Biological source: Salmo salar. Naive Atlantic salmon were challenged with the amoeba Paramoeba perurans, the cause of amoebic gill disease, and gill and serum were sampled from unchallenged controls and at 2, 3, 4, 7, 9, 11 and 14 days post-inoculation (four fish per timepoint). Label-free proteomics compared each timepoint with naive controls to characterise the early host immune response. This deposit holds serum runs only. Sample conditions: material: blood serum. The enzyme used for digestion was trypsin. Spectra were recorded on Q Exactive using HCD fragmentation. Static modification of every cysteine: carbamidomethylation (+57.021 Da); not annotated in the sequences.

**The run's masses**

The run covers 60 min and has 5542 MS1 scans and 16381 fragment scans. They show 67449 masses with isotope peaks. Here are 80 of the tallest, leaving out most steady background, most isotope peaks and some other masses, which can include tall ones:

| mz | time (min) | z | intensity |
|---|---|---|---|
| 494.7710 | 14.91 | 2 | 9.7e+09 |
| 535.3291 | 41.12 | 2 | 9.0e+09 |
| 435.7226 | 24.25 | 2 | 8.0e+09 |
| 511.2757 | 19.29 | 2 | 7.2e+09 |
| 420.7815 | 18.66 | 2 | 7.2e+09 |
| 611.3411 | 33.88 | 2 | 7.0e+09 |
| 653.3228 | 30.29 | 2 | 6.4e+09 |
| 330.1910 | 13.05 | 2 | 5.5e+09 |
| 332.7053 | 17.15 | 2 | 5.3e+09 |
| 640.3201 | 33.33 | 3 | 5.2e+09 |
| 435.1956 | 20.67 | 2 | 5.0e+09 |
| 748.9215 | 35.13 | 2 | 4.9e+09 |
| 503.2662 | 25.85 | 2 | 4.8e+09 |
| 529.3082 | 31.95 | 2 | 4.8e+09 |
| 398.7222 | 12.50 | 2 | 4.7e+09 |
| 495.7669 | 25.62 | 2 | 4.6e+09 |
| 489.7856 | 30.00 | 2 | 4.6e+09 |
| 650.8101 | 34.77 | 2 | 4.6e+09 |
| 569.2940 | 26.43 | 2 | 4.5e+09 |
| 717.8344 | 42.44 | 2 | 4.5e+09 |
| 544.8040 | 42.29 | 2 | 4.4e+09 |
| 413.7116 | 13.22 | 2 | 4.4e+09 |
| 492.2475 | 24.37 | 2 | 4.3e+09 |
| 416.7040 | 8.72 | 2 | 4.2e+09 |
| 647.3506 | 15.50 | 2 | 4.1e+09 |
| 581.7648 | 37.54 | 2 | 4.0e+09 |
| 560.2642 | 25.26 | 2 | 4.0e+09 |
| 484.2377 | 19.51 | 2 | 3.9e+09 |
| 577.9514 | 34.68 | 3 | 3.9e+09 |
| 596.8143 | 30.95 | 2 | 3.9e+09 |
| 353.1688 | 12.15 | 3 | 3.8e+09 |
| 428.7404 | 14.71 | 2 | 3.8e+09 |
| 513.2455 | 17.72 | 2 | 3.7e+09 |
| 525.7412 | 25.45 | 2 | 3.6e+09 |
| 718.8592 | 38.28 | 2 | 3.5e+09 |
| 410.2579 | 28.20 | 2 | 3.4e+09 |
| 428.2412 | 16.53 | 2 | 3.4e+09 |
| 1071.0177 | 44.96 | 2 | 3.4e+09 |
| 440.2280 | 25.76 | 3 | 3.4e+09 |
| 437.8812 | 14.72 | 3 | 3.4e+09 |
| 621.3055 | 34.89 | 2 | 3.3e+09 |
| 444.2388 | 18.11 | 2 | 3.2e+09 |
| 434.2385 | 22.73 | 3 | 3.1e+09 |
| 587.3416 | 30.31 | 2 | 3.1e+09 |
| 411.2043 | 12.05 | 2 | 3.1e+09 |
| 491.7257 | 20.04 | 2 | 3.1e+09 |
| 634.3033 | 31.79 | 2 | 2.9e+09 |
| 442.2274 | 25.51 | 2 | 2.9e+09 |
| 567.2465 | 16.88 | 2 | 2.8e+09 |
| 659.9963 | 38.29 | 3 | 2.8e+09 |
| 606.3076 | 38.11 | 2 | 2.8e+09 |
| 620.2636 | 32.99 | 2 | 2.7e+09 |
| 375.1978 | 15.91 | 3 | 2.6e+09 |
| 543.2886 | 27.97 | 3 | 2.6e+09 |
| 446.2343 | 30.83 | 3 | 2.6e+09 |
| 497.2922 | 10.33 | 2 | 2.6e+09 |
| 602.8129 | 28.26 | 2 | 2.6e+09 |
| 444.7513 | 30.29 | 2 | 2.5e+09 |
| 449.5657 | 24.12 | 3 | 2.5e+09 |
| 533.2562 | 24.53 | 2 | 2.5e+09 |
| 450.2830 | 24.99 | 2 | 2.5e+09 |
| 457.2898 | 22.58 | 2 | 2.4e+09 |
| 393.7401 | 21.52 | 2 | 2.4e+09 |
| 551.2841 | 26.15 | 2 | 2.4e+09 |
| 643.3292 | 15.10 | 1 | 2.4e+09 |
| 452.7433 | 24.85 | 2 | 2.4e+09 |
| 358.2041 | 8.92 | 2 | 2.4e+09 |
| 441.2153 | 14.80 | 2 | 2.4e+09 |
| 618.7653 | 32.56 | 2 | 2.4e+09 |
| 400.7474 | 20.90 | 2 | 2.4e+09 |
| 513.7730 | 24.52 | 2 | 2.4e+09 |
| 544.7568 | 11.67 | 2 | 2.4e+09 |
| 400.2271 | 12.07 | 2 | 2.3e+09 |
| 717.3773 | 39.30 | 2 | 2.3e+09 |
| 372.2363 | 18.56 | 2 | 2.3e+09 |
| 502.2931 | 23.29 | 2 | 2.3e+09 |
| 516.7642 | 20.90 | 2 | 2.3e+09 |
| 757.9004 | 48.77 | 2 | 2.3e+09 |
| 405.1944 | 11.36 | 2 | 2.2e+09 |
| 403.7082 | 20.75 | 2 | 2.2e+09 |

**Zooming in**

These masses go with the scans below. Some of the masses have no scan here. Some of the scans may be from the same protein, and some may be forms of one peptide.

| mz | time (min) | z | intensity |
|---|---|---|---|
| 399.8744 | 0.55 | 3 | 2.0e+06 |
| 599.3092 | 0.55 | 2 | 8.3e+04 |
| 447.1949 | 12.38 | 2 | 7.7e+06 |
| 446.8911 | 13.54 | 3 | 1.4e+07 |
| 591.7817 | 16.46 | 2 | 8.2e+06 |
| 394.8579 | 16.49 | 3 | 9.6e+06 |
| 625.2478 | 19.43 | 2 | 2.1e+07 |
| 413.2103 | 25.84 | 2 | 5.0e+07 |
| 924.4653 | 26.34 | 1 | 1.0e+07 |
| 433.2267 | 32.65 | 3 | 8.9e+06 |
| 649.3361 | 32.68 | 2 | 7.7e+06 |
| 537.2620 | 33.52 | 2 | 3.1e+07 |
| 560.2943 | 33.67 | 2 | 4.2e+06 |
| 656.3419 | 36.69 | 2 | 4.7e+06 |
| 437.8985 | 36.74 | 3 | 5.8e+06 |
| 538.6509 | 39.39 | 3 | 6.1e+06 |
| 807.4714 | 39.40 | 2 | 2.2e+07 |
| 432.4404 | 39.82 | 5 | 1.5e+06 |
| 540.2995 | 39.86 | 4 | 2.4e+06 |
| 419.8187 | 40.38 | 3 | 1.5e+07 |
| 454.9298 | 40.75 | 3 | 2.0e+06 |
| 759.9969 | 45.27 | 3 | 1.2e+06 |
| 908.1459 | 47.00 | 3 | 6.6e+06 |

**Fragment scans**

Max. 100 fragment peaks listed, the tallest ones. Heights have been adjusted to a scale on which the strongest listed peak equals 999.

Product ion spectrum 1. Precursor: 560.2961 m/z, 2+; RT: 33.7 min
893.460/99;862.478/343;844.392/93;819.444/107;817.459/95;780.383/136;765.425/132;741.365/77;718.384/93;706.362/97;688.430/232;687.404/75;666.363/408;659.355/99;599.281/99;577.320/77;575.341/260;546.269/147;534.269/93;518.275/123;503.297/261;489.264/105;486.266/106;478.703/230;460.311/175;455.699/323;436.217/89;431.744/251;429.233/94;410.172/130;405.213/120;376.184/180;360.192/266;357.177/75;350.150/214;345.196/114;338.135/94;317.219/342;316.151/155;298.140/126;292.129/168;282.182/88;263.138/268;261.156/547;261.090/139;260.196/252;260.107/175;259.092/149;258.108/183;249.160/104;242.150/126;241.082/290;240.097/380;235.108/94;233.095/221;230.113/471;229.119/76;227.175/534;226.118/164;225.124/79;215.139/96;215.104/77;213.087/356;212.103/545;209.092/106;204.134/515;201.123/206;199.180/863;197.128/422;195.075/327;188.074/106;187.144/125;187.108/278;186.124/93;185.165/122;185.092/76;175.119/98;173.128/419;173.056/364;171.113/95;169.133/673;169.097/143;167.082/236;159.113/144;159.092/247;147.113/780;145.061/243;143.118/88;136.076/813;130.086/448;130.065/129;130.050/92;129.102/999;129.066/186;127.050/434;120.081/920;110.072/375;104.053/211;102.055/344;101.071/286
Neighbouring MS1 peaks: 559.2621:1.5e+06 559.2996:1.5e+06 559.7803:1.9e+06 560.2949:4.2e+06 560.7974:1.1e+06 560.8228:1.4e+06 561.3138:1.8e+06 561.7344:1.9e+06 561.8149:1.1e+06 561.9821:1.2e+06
Likeliest peptide: QEPVYWLGK (prob. 0.99)
Source protein: Xaa-Pro dipeptidase (LOC106562343, A0A1S3KVJ7)
Peak identities:
mz,ion
101.071,a1
102.055,E immonium
129.102,y1-18
130.086,y1-17
136.076,Y immonium
147.113,y1
159.092,W immonium
186.124,y2-18
187.108,y2-17
204.134,y2
230.113,a2
240.097,b2-18
241.082,b2-17
258.108,b2
317.219,y3
338.135,b3-17
360.192,int PVY
431.744,y7(2+)
436.217,b4-18
486.266,y4-17
503.297,y4
546.269,int PVYW
599.281,b5-18
659.355,int PVYWL
666.363,y5
765.425,y6
862.478,y7

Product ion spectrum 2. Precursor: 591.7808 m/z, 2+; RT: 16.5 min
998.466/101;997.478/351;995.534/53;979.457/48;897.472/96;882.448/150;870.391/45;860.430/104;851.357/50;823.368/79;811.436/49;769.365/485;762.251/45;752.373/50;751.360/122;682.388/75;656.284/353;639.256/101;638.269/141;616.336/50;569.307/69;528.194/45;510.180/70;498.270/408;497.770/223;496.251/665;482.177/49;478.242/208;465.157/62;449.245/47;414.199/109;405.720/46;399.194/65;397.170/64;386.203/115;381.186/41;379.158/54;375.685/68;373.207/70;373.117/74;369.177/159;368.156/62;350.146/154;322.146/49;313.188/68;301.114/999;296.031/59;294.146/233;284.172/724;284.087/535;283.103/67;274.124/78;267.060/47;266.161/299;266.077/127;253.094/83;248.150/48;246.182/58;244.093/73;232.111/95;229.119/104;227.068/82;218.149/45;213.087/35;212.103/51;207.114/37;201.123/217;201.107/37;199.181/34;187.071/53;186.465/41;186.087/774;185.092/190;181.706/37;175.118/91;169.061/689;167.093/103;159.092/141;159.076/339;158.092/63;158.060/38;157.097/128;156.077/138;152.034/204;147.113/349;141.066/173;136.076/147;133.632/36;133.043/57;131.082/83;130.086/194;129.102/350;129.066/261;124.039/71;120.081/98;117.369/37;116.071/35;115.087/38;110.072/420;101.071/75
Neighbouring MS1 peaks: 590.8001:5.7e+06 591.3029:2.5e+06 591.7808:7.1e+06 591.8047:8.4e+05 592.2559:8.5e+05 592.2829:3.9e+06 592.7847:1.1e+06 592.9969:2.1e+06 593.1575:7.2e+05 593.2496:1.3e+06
Likeliest peptide: GQDILCPDHK (prob. 0.99)
Source protein: Uncharacterized protein isoform X1 (LOC106605344, A0A1S3RWS0)
Peak identities:
mz,ion
101.071,Q immonium
110.072,H immonium
129.102,y1-18
130.086,y1-17
133.043,C(cam) immonium
147.113,y1
158.092,a2
169.061,b2-17
185.092,int PD-28
186.087,b2
201.123,int DI-28
213.087,int PD
229.119,int DI
244.093,int QD
253.094,int DH
266.161,y2-18
274.124,int LC
283.103,b3-18
284.087,b3-17
284.172,y2
301.114,b3
350.146,int PDH
373.117,int CPD
381.186,y3-18
386.203,a4
397.170,b4-17
399.194,y3
414.199,b4
478.242,y4-18
496.251,y4
510.180,int CPDH
638.269,y5-18
639.256,y5-17
656.284,y5
751.360,y6-18
769.365,y6
882.448,y7
979.457,y8-18
997.478,y8

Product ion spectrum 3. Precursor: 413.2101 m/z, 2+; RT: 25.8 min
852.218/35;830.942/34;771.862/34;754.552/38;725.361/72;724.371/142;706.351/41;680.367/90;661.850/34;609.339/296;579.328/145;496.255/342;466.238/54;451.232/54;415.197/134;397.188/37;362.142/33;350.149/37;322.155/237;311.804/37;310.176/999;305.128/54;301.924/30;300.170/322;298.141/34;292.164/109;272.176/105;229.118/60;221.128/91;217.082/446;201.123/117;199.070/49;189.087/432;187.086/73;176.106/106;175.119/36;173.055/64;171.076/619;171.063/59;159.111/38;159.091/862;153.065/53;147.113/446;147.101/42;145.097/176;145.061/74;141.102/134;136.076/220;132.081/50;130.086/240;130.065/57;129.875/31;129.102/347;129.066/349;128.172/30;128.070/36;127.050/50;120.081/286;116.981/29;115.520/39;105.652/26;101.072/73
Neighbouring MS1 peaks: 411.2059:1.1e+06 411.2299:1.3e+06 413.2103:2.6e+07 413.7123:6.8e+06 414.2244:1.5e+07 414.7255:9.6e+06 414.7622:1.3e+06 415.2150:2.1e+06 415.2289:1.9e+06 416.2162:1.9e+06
Likeliest peptide: no reliable match

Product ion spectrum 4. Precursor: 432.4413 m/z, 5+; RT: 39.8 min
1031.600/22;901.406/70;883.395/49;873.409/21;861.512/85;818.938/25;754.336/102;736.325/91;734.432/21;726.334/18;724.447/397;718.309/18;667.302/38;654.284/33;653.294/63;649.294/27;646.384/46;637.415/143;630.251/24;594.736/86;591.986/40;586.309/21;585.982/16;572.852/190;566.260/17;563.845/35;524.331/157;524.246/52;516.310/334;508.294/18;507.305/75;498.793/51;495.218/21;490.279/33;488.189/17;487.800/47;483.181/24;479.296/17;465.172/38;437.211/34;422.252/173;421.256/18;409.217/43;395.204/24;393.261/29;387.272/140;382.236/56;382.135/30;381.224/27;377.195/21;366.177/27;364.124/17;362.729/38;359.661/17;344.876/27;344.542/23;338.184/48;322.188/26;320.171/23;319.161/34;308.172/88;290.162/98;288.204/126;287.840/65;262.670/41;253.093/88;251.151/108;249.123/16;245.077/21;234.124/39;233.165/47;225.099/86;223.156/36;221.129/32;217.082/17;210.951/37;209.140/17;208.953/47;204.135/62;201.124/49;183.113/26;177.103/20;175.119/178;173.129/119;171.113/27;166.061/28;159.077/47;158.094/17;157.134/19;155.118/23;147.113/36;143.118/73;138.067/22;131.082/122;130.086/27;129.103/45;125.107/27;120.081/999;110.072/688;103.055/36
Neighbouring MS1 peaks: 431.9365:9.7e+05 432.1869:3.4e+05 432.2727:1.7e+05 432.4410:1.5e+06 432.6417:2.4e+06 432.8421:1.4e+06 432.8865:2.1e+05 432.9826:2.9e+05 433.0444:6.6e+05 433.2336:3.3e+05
Likeliest peptide: LSALHDETFLGLHSLHVLR (prob. 0.99)
Source protein: a variant or close relative of Insulin-like growth factor-binding protein complex acid labile subunit (LOC106607361, A0A1S3S5X3)
Peak identities:
mz,ion
110.072,H immonium
120.081,F immonium
131.082,int SA-28
143.118,int LG-28
158.094,y1-17
159.077,int SA
171.113,int LG
173.129,a2
175.119,y1
183.113,b2-18
201.124,b2
217.082,int DE-28
221.129,int TF-28
223.156,int LH-28
225.099,int HS
245.077,int DE
249.123,int TF
251.151,int LH
253.093,int HD
262.670,y4(2+)
287.840,y7(3+)
288.204,y2
308.172,int GLH
320.171,int LHS-18
322.188,int ALH
338.184,int LHS
344.542,y9(3+)
344.876,y9(3+)+i
362.729,y6(2+)
364.124,int HDE-18
366.177,int LHD
382.135,int HDE
382.236,y10(3+)
387.272,y3
395.204,int GLHS
409.217,int SALH
421.256,int LGLH
422.252,y7-18(2+)
483.181,int HDET
487.800,y8(2+)
495.218,int LHDE
507.305,y4-17
516.310,y9(2+)
524.331,y4
563.845,y10-18(2+)
572.852,y10(2+)
591.986,y15(3+)
637.415,y5
646.384,y11(2+)
724.447,y6
818.938,y14(2+)
861.512,y7

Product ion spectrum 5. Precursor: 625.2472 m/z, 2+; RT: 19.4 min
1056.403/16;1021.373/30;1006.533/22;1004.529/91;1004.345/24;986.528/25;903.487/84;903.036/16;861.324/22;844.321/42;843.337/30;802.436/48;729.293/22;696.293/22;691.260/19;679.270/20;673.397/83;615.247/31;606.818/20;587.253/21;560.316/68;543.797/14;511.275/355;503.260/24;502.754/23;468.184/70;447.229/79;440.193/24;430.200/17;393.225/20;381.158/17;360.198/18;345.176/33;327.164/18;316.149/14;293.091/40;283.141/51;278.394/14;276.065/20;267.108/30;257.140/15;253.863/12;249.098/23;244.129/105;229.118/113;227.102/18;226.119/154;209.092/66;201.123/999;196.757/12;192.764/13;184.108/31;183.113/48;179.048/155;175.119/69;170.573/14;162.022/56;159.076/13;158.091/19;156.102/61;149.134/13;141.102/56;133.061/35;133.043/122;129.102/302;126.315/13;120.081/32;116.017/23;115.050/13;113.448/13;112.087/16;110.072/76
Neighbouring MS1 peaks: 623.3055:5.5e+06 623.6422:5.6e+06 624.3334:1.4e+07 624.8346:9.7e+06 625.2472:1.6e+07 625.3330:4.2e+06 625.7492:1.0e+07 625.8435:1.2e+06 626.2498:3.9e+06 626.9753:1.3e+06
Likeliest peptide: DISNEHFNNC (prob. 0.99)
Source protein: Insulin-like growth factor-binding protein complex acid labile subunit (LOC106607361, A0A1S3S5X3)
Peak identities:
mz,ion
110.072,H immonium
120.081,F immonium
133.043,C(cam) immonium
179.048,y1
201.123,a2
229.118,b2
276.065,y2-17
293.091,y2
316.149,b3
468.184,int SNEH
679.270,b6-17
691.260,y5
696.293,b6
1004.345,y8-17
1021.373,y8
Apparently also in the isolation window: DKTTELISANR, charge 2, m/z 624.33; its peaks: y1 175.119, b2 244.129, b3 345.176, y3 360.198, y4 447.229, y5 560.316, y6 673.397, y7 802.436, y8 903.487, y9 1004.529

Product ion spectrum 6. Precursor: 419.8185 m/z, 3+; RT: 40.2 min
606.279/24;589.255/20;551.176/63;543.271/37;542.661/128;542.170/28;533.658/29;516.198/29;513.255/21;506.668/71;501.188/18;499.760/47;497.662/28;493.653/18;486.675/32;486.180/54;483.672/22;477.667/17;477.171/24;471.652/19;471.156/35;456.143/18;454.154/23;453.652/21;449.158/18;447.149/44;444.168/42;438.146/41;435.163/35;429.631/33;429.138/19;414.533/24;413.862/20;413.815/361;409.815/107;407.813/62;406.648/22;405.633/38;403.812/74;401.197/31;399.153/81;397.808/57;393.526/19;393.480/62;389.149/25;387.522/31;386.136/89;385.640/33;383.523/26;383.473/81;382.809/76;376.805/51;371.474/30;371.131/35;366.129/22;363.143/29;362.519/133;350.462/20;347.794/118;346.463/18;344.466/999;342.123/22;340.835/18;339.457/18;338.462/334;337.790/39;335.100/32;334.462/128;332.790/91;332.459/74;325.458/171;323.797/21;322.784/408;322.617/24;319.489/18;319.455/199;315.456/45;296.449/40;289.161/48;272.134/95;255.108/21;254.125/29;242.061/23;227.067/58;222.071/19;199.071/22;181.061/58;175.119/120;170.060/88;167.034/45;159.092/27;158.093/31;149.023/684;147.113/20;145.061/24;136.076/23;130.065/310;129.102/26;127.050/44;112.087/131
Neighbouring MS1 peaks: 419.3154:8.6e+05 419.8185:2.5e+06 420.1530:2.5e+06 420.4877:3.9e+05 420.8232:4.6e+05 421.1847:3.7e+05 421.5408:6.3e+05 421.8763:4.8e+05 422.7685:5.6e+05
Likeliest peptide: no confident match

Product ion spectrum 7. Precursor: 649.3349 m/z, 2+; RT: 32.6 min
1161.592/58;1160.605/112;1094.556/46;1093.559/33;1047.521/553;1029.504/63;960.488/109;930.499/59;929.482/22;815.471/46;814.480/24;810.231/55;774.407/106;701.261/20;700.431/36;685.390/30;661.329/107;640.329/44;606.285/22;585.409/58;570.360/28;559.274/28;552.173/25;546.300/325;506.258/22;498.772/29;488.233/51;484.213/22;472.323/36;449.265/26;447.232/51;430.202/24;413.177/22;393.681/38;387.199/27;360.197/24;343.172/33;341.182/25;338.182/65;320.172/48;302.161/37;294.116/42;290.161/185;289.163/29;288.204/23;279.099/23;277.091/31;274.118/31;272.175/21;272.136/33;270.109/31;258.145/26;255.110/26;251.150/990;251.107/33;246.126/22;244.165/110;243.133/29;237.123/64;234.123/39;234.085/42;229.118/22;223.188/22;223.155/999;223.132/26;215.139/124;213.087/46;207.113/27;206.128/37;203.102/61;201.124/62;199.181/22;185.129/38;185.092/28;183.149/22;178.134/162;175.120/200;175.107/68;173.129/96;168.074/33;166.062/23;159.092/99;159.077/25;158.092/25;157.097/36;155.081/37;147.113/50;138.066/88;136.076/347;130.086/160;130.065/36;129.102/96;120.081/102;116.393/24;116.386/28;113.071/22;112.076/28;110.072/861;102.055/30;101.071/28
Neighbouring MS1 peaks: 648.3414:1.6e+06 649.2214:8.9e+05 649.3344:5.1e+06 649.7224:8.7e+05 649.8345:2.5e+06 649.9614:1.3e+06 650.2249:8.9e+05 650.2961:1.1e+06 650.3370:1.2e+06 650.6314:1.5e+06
Likeliest peptide: HLSWLDVSANR (prob. 0.99)
Source protein: a variant or close relative of Insulin-like growth factor-binding protein complex acid labile subunit (LOC106607361, A0A1S3S5X3)
Peak identities:
mz,ion
110.072,H immonium
158.092,y1-17
159.077,int SA
159.092,W immonium
173.129,int LS-28
175.120,y1
201.124,int LS
223.155,a2
229.118,int LD
246.126,int SW-28
251.150,b2
258.145,int VSA
272.136,y2-17
274.118,int SW
289.163,y2
320.172,b3-18
338.182,b3
343.172,y3-17
360.197,y3
430.202,y4-17
447.232,y4
506.258,b4-18
546.300,y5
640.329,precursor-18(2+)
661.329,y6
774.407,y7
960.488,y8
1029.504,y9-18
1047.521,y9
1160.605,y10
Apparently also in the isolation window: TTYDNDIALIR, charge 2, m/z 647.84; its peaks: b2 203.102, y2 288.204, y4 472.323, y5 585.409, y6 700.431, y7 814.480

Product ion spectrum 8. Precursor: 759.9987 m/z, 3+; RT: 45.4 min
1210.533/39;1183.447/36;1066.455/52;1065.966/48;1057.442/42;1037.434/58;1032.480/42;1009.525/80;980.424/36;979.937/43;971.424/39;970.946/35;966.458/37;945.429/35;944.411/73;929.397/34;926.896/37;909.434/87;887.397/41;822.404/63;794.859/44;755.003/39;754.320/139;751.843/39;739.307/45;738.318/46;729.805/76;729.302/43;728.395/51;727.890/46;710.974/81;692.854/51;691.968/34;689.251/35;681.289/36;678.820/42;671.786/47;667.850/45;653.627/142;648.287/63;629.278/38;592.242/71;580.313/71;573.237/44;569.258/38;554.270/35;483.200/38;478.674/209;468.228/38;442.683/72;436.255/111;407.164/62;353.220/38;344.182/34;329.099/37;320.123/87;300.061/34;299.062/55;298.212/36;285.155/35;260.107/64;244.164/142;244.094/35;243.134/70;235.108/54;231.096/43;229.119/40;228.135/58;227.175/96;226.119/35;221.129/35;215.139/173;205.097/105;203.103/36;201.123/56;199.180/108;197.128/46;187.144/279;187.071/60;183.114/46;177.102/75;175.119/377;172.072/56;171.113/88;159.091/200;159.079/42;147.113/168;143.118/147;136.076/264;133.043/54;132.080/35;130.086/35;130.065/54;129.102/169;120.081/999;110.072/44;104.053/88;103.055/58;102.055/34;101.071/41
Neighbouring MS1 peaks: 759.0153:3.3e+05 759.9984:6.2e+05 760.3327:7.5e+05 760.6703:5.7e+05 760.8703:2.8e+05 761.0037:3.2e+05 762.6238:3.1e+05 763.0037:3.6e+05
Likeliest peptide: FGDANNAIDLNWSNQYLER and a calcium ion in place of two protons (+37.947 Da), position not fixed by the fragments (prob. 0.90)
Source protein: Uncharacterized protein isoform X1 (LOC106605344, A0A1S3RWS0)
Peak identities:
mz,ion
101.071,Q immonium
102.055,E immonium
120.081,F immonium
136.076,Y immonium
159.091,W immonium
175.119,y1
177.102,a2
205.097,b2
244.094,int GDA
320.123,b3
580.313,y4
653.627,y16(3+)
691.968,y17(3+)
710.974,y18(3+)
729.302,y11-18(2+)
729.805,y11-17(2+)
738.318,y11(2+)
754.320,precursor-17(3+)
794.859,y12(2+)
822.404,y6
887.397,y14(2+)
909.434,y7
944.411,y15(2+)
970.946,y16-18(2+)
971.424,y16-17(2+)
979.937,y16(2+)
1037.434,y17(2+)
1057.442,y18-17(2+)
1065.966,y18(2+)
1183.447,b11

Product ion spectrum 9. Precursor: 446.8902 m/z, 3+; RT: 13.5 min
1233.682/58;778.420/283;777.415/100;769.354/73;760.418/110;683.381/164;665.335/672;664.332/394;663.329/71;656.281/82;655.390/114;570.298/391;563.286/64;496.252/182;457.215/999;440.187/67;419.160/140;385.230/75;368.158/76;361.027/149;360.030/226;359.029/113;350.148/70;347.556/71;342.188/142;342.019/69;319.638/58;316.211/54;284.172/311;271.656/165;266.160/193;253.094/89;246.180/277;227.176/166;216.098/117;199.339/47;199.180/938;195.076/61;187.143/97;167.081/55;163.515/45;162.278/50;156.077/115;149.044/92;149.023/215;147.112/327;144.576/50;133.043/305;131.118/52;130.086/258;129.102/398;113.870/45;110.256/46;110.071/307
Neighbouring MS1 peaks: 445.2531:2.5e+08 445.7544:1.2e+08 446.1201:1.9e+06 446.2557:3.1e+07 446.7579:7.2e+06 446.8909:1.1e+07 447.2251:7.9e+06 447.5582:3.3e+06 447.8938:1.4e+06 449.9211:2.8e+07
Relative to scan 2, the neutral mass is about 156.10 Da heavier. The peaks in common include scan 2's y1, y2, y4 and y5. Shifted by that mass: scan 2's b2 to 342.188 (b3 here), b3 to 457.215 (b4 here), b4 to 570.298 (b5 here).
Likeliest peptide: RGQDILCPDHK (prob. 0.99)
Source protein: Uncharacterized protein isoform X1 (LOC106605344, A0A1S3RWS0)
Peak identities:
mz,ion
110.071,H immonium
129.102,y1-18
130.086,y1-17
133.043,C(cam) immonium
147.112,y1
266.160,y2-18
284.172,y2
319.638,y5-18(2+)
342.188,b3
350.148,int PDH
440.187,b4-17
457.215,b4
496.252,y4
570.298,b5
655.390,a6
656.281,y5
683.381,b6

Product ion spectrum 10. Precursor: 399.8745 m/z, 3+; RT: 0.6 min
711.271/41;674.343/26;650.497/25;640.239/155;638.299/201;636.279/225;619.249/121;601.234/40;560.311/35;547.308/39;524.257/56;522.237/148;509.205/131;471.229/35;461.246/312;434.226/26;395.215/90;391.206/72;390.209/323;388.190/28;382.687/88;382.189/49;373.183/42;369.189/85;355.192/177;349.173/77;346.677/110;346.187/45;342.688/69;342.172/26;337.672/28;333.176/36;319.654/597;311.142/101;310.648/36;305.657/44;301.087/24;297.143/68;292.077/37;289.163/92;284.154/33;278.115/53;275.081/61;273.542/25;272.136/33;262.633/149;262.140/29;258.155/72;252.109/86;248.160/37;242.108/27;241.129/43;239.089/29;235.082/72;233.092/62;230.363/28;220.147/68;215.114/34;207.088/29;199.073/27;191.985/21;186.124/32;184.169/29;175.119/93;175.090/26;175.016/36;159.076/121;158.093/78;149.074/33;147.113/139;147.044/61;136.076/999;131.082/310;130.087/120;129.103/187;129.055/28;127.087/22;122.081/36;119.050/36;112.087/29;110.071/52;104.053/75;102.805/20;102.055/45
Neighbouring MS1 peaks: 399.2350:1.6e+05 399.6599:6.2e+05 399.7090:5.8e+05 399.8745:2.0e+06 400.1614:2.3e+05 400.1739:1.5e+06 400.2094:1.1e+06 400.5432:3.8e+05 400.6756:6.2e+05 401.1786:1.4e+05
Likeliest peptide: TRHENVATGGR (prob. 0.99)
Source protein: Uncharacterized protein isoform X1 (LOC106605344, A0A1S3RWS0)
Peak identities:
mz,ion
102.055,E immonium
110.071,H immonium
112.087,R-17 immonium
158.093,y1-17
175.119,y1
215.114,y2-17
241.129,b2-17
258.155,b2
262.633,b4(2+)
272.136,y3-17
289.163,y3
310.648,b5-18(2+)
311.142,b5-17(2+)
319.654,b5(2+)
369.189,b6(2+)
373.183,y4-17
390.209,y4
395.215,b3
461.246,y5
524.257,b4
560.311,y6
638.299,b5

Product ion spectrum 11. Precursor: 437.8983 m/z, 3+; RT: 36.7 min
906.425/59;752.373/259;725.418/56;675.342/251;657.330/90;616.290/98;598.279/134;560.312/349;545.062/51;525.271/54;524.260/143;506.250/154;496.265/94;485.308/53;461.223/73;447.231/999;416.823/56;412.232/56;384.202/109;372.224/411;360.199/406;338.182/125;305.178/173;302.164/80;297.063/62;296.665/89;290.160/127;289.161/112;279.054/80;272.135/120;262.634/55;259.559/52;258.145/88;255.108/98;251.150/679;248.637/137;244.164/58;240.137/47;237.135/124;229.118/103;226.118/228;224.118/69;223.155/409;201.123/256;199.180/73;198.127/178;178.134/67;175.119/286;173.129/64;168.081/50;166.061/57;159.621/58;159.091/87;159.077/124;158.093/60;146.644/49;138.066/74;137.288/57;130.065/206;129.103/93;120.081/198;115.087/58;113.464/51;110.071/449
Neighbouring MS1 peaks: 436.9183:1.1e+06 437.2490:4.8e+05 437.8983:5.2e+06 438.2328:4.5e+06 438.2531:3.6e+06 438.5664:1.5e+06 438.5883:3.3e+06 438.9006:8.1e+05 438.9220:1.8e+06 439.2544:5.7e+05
Likeliest peptide: HLSWLDLSANR (prob. 0.99)
Source protein: Insulin-like growth factor-binding protein complex acid labile subunit (LOC106607361, A0A1S3S5X3)
Peak identities:
mz,ion
110.071,H immonium
158.093,y1-17
159.077,int SA
159.091,W immonium
173.129,int LS-28
175.119,y1
201.123,int LS
223.155,a2
224.118,y4(2+)
229.118,int LD
251.150,b2
262.634,b4(2+)
272.135,y2-17
289.161,y2
338.182,b3
360.199,y3
447.231,y4
496.265,a4
506.250,b4-18
524.260,b4
560.312,y5
657.330,y6-18
675.342,y6
752.373,b6
Apparently also in the isolation window: VHFMTVLLPQK, charge 3, m/z 438.25; its peaks: b2 237.135, y3 372.224, b3 384.202, y4 485.308, b5 616.290

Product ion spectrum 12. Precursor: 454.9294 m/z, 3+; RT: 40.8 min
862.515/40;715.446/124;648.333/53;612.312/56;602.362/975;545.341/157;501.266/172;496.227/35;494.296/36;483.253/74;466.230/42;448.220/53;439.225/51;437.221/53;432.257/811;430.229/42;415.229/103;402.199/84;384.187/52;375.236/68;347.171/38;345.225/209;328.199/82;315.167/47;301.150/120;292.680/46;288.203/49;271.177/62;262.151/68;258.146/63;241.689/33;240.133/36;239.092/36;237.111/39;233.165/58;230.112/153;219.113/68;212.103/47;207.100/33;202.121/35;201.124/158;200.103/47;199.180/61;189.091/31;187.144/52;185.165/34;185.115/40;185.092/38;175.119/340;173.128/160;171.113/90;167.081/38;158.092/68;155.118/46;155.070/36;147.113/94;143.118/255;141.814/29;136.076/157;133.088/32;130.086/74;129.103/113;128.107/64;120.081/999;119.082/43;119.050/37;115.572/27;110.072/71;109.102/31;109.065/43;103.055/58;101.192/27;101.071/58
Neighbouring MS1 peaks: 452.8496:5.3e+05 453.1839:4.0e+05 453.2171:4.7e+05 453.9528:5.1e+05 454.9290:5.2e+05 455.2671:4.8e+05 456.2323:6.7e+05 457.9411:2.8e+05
Likeliest peptide: VTTQAFIGLSGLR (prob. 0.99)
Source protein: Insulin-like growth factor-binding protein complex acid labile subunit (LOC106607361, A0A1S3S5X3)
Peak identities:
mz,ion
101.071,Q immonium
120.081,F immonium
143.118,int IG-28
158.092,y1-17
171.113,int IG
173.128,a2
175.119,y1
200.103,int QA
201.124,b2
212.103,int TQ-18
219.113,int AF
230.112,int TQ
240.133,int GLS-18
258.146,int GLS
271.177,y2-17
288.203,y2
292.680,y6-18(2+)
301.150,int TQA
315.167,int GLSG
328.199,y3-17
345.225,y3
347.171,int QAF
402.199,int TTQA
415.229,y4-17
430.229,b4
432.257,y4
448.220,int TQAF
483.253,b5-18
501.266,b5
545.341,y5
602.362,y6
648.333,b6
715.446,y7
862.515,y8

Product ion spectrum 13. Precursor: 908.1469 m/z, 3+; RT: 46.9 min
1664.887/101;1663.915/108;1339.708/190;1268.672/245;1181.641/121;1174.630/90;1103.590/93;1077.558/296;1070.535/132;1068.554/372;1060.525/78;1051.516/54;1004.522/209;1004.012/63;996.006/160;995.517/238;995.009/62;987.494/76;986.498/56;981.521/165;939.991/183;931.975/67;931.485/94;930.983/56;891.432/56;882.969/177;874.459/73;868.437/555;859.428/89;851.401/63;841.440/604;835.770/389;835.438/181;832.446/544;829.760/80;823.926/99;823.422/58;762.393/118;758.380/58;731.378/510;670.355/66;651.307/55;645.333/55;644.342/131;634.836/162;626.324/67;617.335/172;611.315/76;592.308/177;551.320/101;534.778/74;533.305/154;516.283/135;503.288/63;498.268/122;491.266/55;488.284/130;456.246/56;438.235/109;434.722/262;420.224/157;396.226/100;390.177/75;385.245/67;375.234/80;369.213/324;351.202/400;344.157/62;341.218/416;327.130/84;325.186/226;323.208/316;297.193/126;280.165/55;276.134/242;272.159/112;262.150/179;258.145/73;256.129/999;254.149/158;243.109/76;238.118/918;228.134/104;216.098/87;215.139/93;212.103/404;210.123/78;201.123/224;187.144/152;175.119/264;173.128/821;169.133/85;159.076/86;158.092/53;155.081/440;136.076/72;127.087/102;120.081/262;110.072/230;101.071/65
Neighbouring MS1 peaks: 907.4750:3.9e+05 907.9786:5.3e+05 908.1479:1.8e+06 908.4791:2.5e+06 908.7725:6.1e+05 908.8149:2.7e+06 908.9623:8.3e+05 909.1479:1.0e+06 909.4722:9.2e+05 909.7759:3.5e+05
Likeliest peptide: SLPGTIFQNTPNLASLSLHNNQLSR (prob. 0.99)
Source protein: Insulin-like growth factor-binding protein complex acid labile subunit (LOC106607361, A0A1S3S5X3)
Peak identities:
mz,ion
101.071,Q immonium
110.072,H immonium
120.081,F immonium
127.087,int PG-28
155.081,int PG
158.092,y1-17
159.076,int GT
173.128,a2
175.119,y1
187.144,int TI-28
201.123,b2
212.103,int PN
215.139,int TI
216.098,int NT
228.134,int NL
238.118,int PGT-18
243.109,int QN
254.149,int GTI-18
256.129,int PGT
262.150,y2
272.159,int GTI
276.134,int FQ
280.165,b3-18
325.186,int PNL
344.157,int QNT
369.213,int LPGT
375.234,y3
385.245,int LASL
390.177,int FQN
396.226,int PNLA
434.722,y7(2+)
438.235,b5-18
456.246,b5
491.266,y8(2+)
503.288,y4
516.283,int PGTIF
534.778,y9(2+)
551.320,b6-18
617.335,y5
626.324,y11-17(2+)
634.836,y11(2+)
644.342,int PGTIFQ
670.355,y12(2+)
731.378,y6
823.926,y15-17(2+)
832.446,y15(2+)
841.440,y23(3+)
851.401,y7-17
868.437,y7
874.459,y16-17(2+)
882.969,y16(2+)
930.983,y17-18(2+)
931.485,y17-17(2+)
939.991,y17(2+)
981.521,y8
995.009,y18-18(2+)
995.517,y18-17(2+)
1004.012,y18(2+)
1051.516,y9-17
1068.554,y9
1077.558,y19(2+)
1181.641,y10
1268.672,y11
1339.708,y12
Apparently also in the isolation window: GATDINAAVLEGTAMLNR, charge 2, m/z 908.96; its peaks: y7 762.393, y8 891.432, y9 1004.522, y10 1103.590, y11 1174.630

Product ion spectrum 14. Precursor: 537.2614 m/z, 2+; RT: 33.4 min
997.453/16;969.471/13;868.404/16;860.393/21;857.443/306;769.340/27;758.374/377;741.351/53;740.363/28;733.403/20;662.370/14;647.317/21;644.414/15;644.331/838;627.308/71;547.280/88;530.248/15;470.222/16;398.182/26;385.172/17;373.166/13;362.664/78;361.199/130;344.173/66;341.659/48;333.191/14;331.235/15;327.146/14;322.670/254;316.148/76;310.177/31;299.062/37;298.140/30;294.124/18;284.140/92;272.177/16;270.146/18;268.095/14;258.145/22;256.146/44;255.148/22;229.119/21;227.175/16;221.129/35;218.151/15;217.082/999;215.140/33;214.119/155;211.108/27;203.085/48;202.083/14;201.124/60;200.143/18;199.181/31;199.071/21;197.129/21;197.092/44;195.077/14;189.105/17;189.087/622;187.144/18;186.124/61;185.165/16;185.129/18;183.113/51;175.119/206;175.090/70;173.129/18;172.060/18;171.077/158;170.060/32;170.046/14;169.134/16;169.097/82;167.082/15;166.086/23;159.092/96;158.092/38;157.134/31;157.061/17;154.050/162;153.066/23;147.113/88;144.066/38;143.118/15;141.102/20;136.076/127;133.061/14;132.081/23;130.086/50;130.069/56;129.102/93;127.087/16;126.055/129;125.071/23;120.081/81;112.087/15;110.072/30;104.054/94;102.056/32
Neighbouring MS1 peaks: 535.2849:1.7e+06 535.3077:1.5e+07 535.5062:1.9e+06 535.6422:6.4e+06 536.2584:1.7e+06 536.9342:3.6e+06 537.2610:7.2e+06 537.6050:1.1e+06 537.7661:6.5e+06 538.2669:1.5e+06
Likeliest peptide: SEVNPWWR (prob. 0.99)
Source protein: Uncharacterized protein isoform X1 (LOC106605344, A0A1S3RWS0)
Peak identities:
mz,ion
102.056,E immonium
112.087,R-17 immonium
158.092,y1-17
159.092,W immonium
175.119,y1
186.124,int VN-28
189.087,a2
199.071,b2-18
201.124,int EV-28
211.108,int EV-18
214.119,int VN
217.082,b2
229.119,int EV
256.146,int PW-28
284.140,int PW
298.140,b3-18
316.148,b3
322.670,y4(2+)
344.173,y2-17
361.199,y2
373.166,int WW
398.182,int NPW
470.222,int PWW
530.248,y3-17
547.280,y3
627.308,y4-17
644.331,y4
741.351,y5-17
758.374,y5
857.443,y6

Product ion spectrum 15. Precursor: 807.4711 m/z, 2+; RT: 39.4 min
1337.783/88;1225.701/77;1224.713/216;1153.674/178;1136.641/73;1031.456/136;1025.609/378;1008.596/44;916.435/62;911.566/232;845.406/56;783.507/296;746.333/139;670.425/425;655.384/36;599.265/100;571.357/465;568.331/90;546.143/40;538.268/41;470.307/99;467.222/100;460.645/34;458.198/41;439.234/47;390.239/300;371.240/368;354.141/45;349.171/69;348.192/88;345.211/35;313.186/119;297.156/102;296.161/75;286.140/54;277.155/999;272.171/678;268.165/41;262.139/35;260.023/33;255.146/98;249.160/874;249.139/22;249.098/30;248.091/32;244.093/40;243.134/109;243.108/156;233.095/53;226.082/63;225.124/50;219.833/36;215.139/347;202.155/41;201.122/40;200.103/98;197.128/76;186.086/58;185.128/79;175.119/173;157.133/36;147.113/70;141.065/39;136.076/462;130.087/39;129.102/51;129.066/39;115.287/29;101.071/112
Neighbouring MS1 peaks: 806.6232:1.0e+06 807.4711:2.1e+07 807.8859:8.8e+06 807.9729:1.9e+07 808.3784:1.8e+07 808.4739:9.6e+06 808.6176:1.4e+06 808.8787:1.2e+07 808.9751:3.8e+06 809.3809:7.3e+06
Likeliest peptide: LYLAQNQIVTVVPR (prob. 0.99)
Source protein: Insulin-like growth factor-binding protein complex acid labile subunit (LOC106607361, A0A1S3S5X3)
Peak identities:
mz,ion
101.071,Q immonium
136.076,Y immonium
157.133,int LA-28
175.119,y1
185.128,int LA
197.128,int VP
200.103,int AQ
201.122,int VT
243.108,int QN
249.160,a2
255.146,y2-17
272.171,y2
277.155,b2
313.186,int LAQ
348.192,int YLA
371.240,y3
390.239,b3
470.307,y4
568.331,y10-18(2+)
571.357,y5
670.425,y6
783.507,y7
911.566,y8
1025.609,y9
1136.641,y10-17
1153.674,y10
1224.713,y11
1225.701,b11-18
1337.783,y12
Apparently also in the isolation window: ELANGVDAVFSYSDK, charge 2, m/z 807.88; its peaks: y1 147.113, b2 243.134, y2 262.139, y3 349.171, y5 599.265, y6 746.333, y7 845.406, y8 916.435

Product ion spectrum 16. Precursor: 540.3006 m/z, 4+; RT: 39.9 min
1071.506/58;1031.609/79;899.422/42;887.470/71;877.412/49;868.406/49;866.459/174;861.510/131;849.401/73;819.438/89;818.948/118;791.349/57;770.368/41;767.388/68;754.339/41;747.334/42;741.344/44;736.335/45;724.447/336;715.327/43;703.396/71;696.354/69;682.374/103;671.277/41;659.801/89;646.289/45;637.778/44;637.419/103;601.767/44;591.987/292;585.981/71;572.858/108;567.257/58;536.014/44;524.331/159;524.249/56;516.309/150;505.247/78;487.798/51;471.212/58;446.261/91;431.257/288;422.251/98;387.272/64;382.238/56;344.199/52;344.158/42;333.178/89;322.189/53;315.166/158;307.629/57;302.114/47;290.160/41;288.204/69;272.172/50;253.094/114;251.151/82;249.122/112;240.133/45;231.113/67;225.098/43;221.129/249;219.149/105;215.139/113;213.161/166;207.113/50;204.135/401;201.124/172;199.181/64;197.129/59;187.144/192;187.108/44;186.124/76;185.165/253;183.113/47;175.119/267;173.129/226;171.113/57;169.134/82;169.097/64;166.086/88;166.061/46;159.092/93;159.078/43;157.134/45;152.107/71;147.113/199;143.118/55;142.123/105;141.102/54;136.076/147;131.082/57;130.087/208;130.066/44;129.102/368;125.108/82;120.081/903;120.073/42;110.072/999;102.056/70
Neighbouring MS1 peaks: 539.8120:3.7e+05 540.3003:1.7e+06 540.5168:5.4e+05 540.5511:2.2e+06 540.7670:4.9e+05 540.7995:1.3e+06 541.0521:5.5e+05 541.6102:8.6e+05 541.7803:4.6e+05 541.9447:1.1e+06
The same neutral mass as scan 4, at another charge and at about the same time. The peaks in common include that scan's y6, y7, y8(2+), y9(2+), y10(2+), y10(3+), y14(2+) and y15(3+).
Likeliest peptide: LSALHDETFLGLHSLHVLR (prob. 0.99)
Source protein: a variant or close relative of Insulin-like growth factor-binding protein complex acid labile subunit (LOC106607361, A0A1S3S5X3)
Peak identities:
mz,ion
102.056,E immonium
110.072,H immonium
120.081,F immonium
131.082,int SA-28
143.118,int LG-28
159.078,int SA
171.113,int LG
173.129,a2
175.119,y1
183.113,b2-18
185.165,int VL-28
201.124,b2
213.161,int VL
221.129,int TF-28
225.098,int HS
231.113,int TF-18
249.122,int TF
251.151,int LH
253.094,int HD
288.204,y2
322.189,int ALH
382.238,y10(3+)
387.272,y3
422.251,y7-18(2+)
431.257,y7(2+)
487.798,y8(2+)
516.309,y9(2+)
524.331,y4
572.858,y10(2+)
591.987,y15(3+)
637.419,y5
682.374,y18(3+)
724.447,y6
818.948,y14(2+)
849.401,b8-18
861.510,y7
887.470,y15(2+)
1031.609,y9

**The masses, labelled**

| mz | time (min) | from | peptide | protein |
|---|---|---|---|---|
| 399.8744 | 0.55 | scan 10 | TRHENVATGGR | Uncharacterized protein isoform X1 (A0A1S3RWS0) |
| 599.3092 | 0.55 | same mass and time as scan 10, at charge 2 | TRHENVATGGR | Uncharacterized protein isoform X1 (A0A1S3RWS0) |
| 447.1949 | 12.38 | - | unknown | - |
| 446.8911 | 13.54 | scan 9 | RGQDILCPDHK | Uncharacterized protein isoform X1 (A0A1S3RWS0) |
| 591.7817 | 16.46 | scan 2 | GQDILCPDHK | Uncharacterized protein isoform X1 (A0A1S3RWS0) |
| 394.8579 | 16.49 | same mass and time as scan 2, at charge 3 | GQDILCPDHK | Uncharacterized protein isoform X1 (A0A1S3RWS0) |
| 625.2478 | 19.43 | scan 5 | DISNEHFNNC | Insulin-like growth factor-binding protein complex acid labile subunit (A0A1S3S5X3) |
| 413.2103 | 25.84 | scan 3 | unknown | - |
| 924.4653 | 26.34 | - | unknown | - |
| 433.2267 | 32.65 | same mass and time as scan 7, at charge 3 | HLSWLDVSANR | a variant or close relative of Insulin-like growth factor-binding protein complex acid labile subunit (A0A1S3S5X3) |
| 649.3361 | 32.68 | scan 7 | HLSWLDVSANR | a variant or close relative of Insulin-like growth factor-binding protein complex acid labile subunit (A0A1S3S5X3) |
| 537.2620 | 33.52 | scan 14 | SEVNPWWR | Uncharacterized protein isoform X1 (A0A1S3RWS0) |
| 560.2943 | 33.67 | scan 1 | QEPVYWLGK | Xaa-Pro dipeptidase (A0A1S3KVJ7) |
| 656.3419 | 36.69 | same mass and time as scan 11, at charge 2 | HLSWLDLSANR | Insulin-like growth factor-binding protein complex acid labile subunit (A0A1S3S5X3) |
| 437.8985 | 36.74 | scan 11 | HLSWLDLSANR | Insulin-like growth factor-binding protein complex acid labile subunit (A0A1S3S5X3) |
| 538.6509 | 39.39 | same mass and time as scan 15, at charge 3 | LYLAQNQIVTVVPR | Insulin-like growth factor-binding protein complex acid labile subunit (A0A1S3S5X3) |
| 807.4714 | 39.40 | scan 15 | LYLAQNQIVTVVPR | Insulin-like growth factor-binding protein complex acid labile subunit (A0A1S3S5X3) |
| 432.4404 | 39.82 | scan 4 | LSALHDETFLGLHSLHVLR | a variant or close relative of Insulin-like growth factor-binding protein complex acid labile subunit (A0A1S3S5X3) |
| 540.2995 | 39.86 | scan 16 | LSALHDETFLGLHSLHVLR | a variant or close relative of Insulin-like growth factor-binding protein complex acid labile subunit (A0A1S3S5X3) |
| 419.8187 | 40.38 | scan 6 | unknown | - |
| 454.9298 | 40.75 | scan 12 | VTTQAFIGLSGLR | Insulin-like growth factor-binding protein complex acid labile subunit (A0A1S3S5X3) |
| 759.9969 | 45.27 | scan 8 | FGDANNAIDLNWSNQYLER plus a calcium ion in place of two protons (+37.947 Da), site not determined | Uncharacterized protein isoform X1 (A0A1S3RWS0) |
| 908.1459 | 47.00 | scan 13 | SLPGTIFQNTPNLASLSLHNNQLSR | Insulin-like growth factor-binding protein complex acid labile subunit (A0A1S3S5X3) |

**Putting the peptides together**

- Scans 2, 8, 9, 10 and 14: 5 peptides of Uncharacterized protein isoform X1 (LOC106605344, A0A1S3RWS0). These scans cover residues 227-234, 345-366 and 376-394 of its 530 residues.
- Scans 4, 5, 7, 11, 12, 13, 15 and 16: 7 peptides of Insulin-like growth factor-binding protein complex acid labile subunit (LOC106607361, A0A1S3S5X3) or of its close relatives.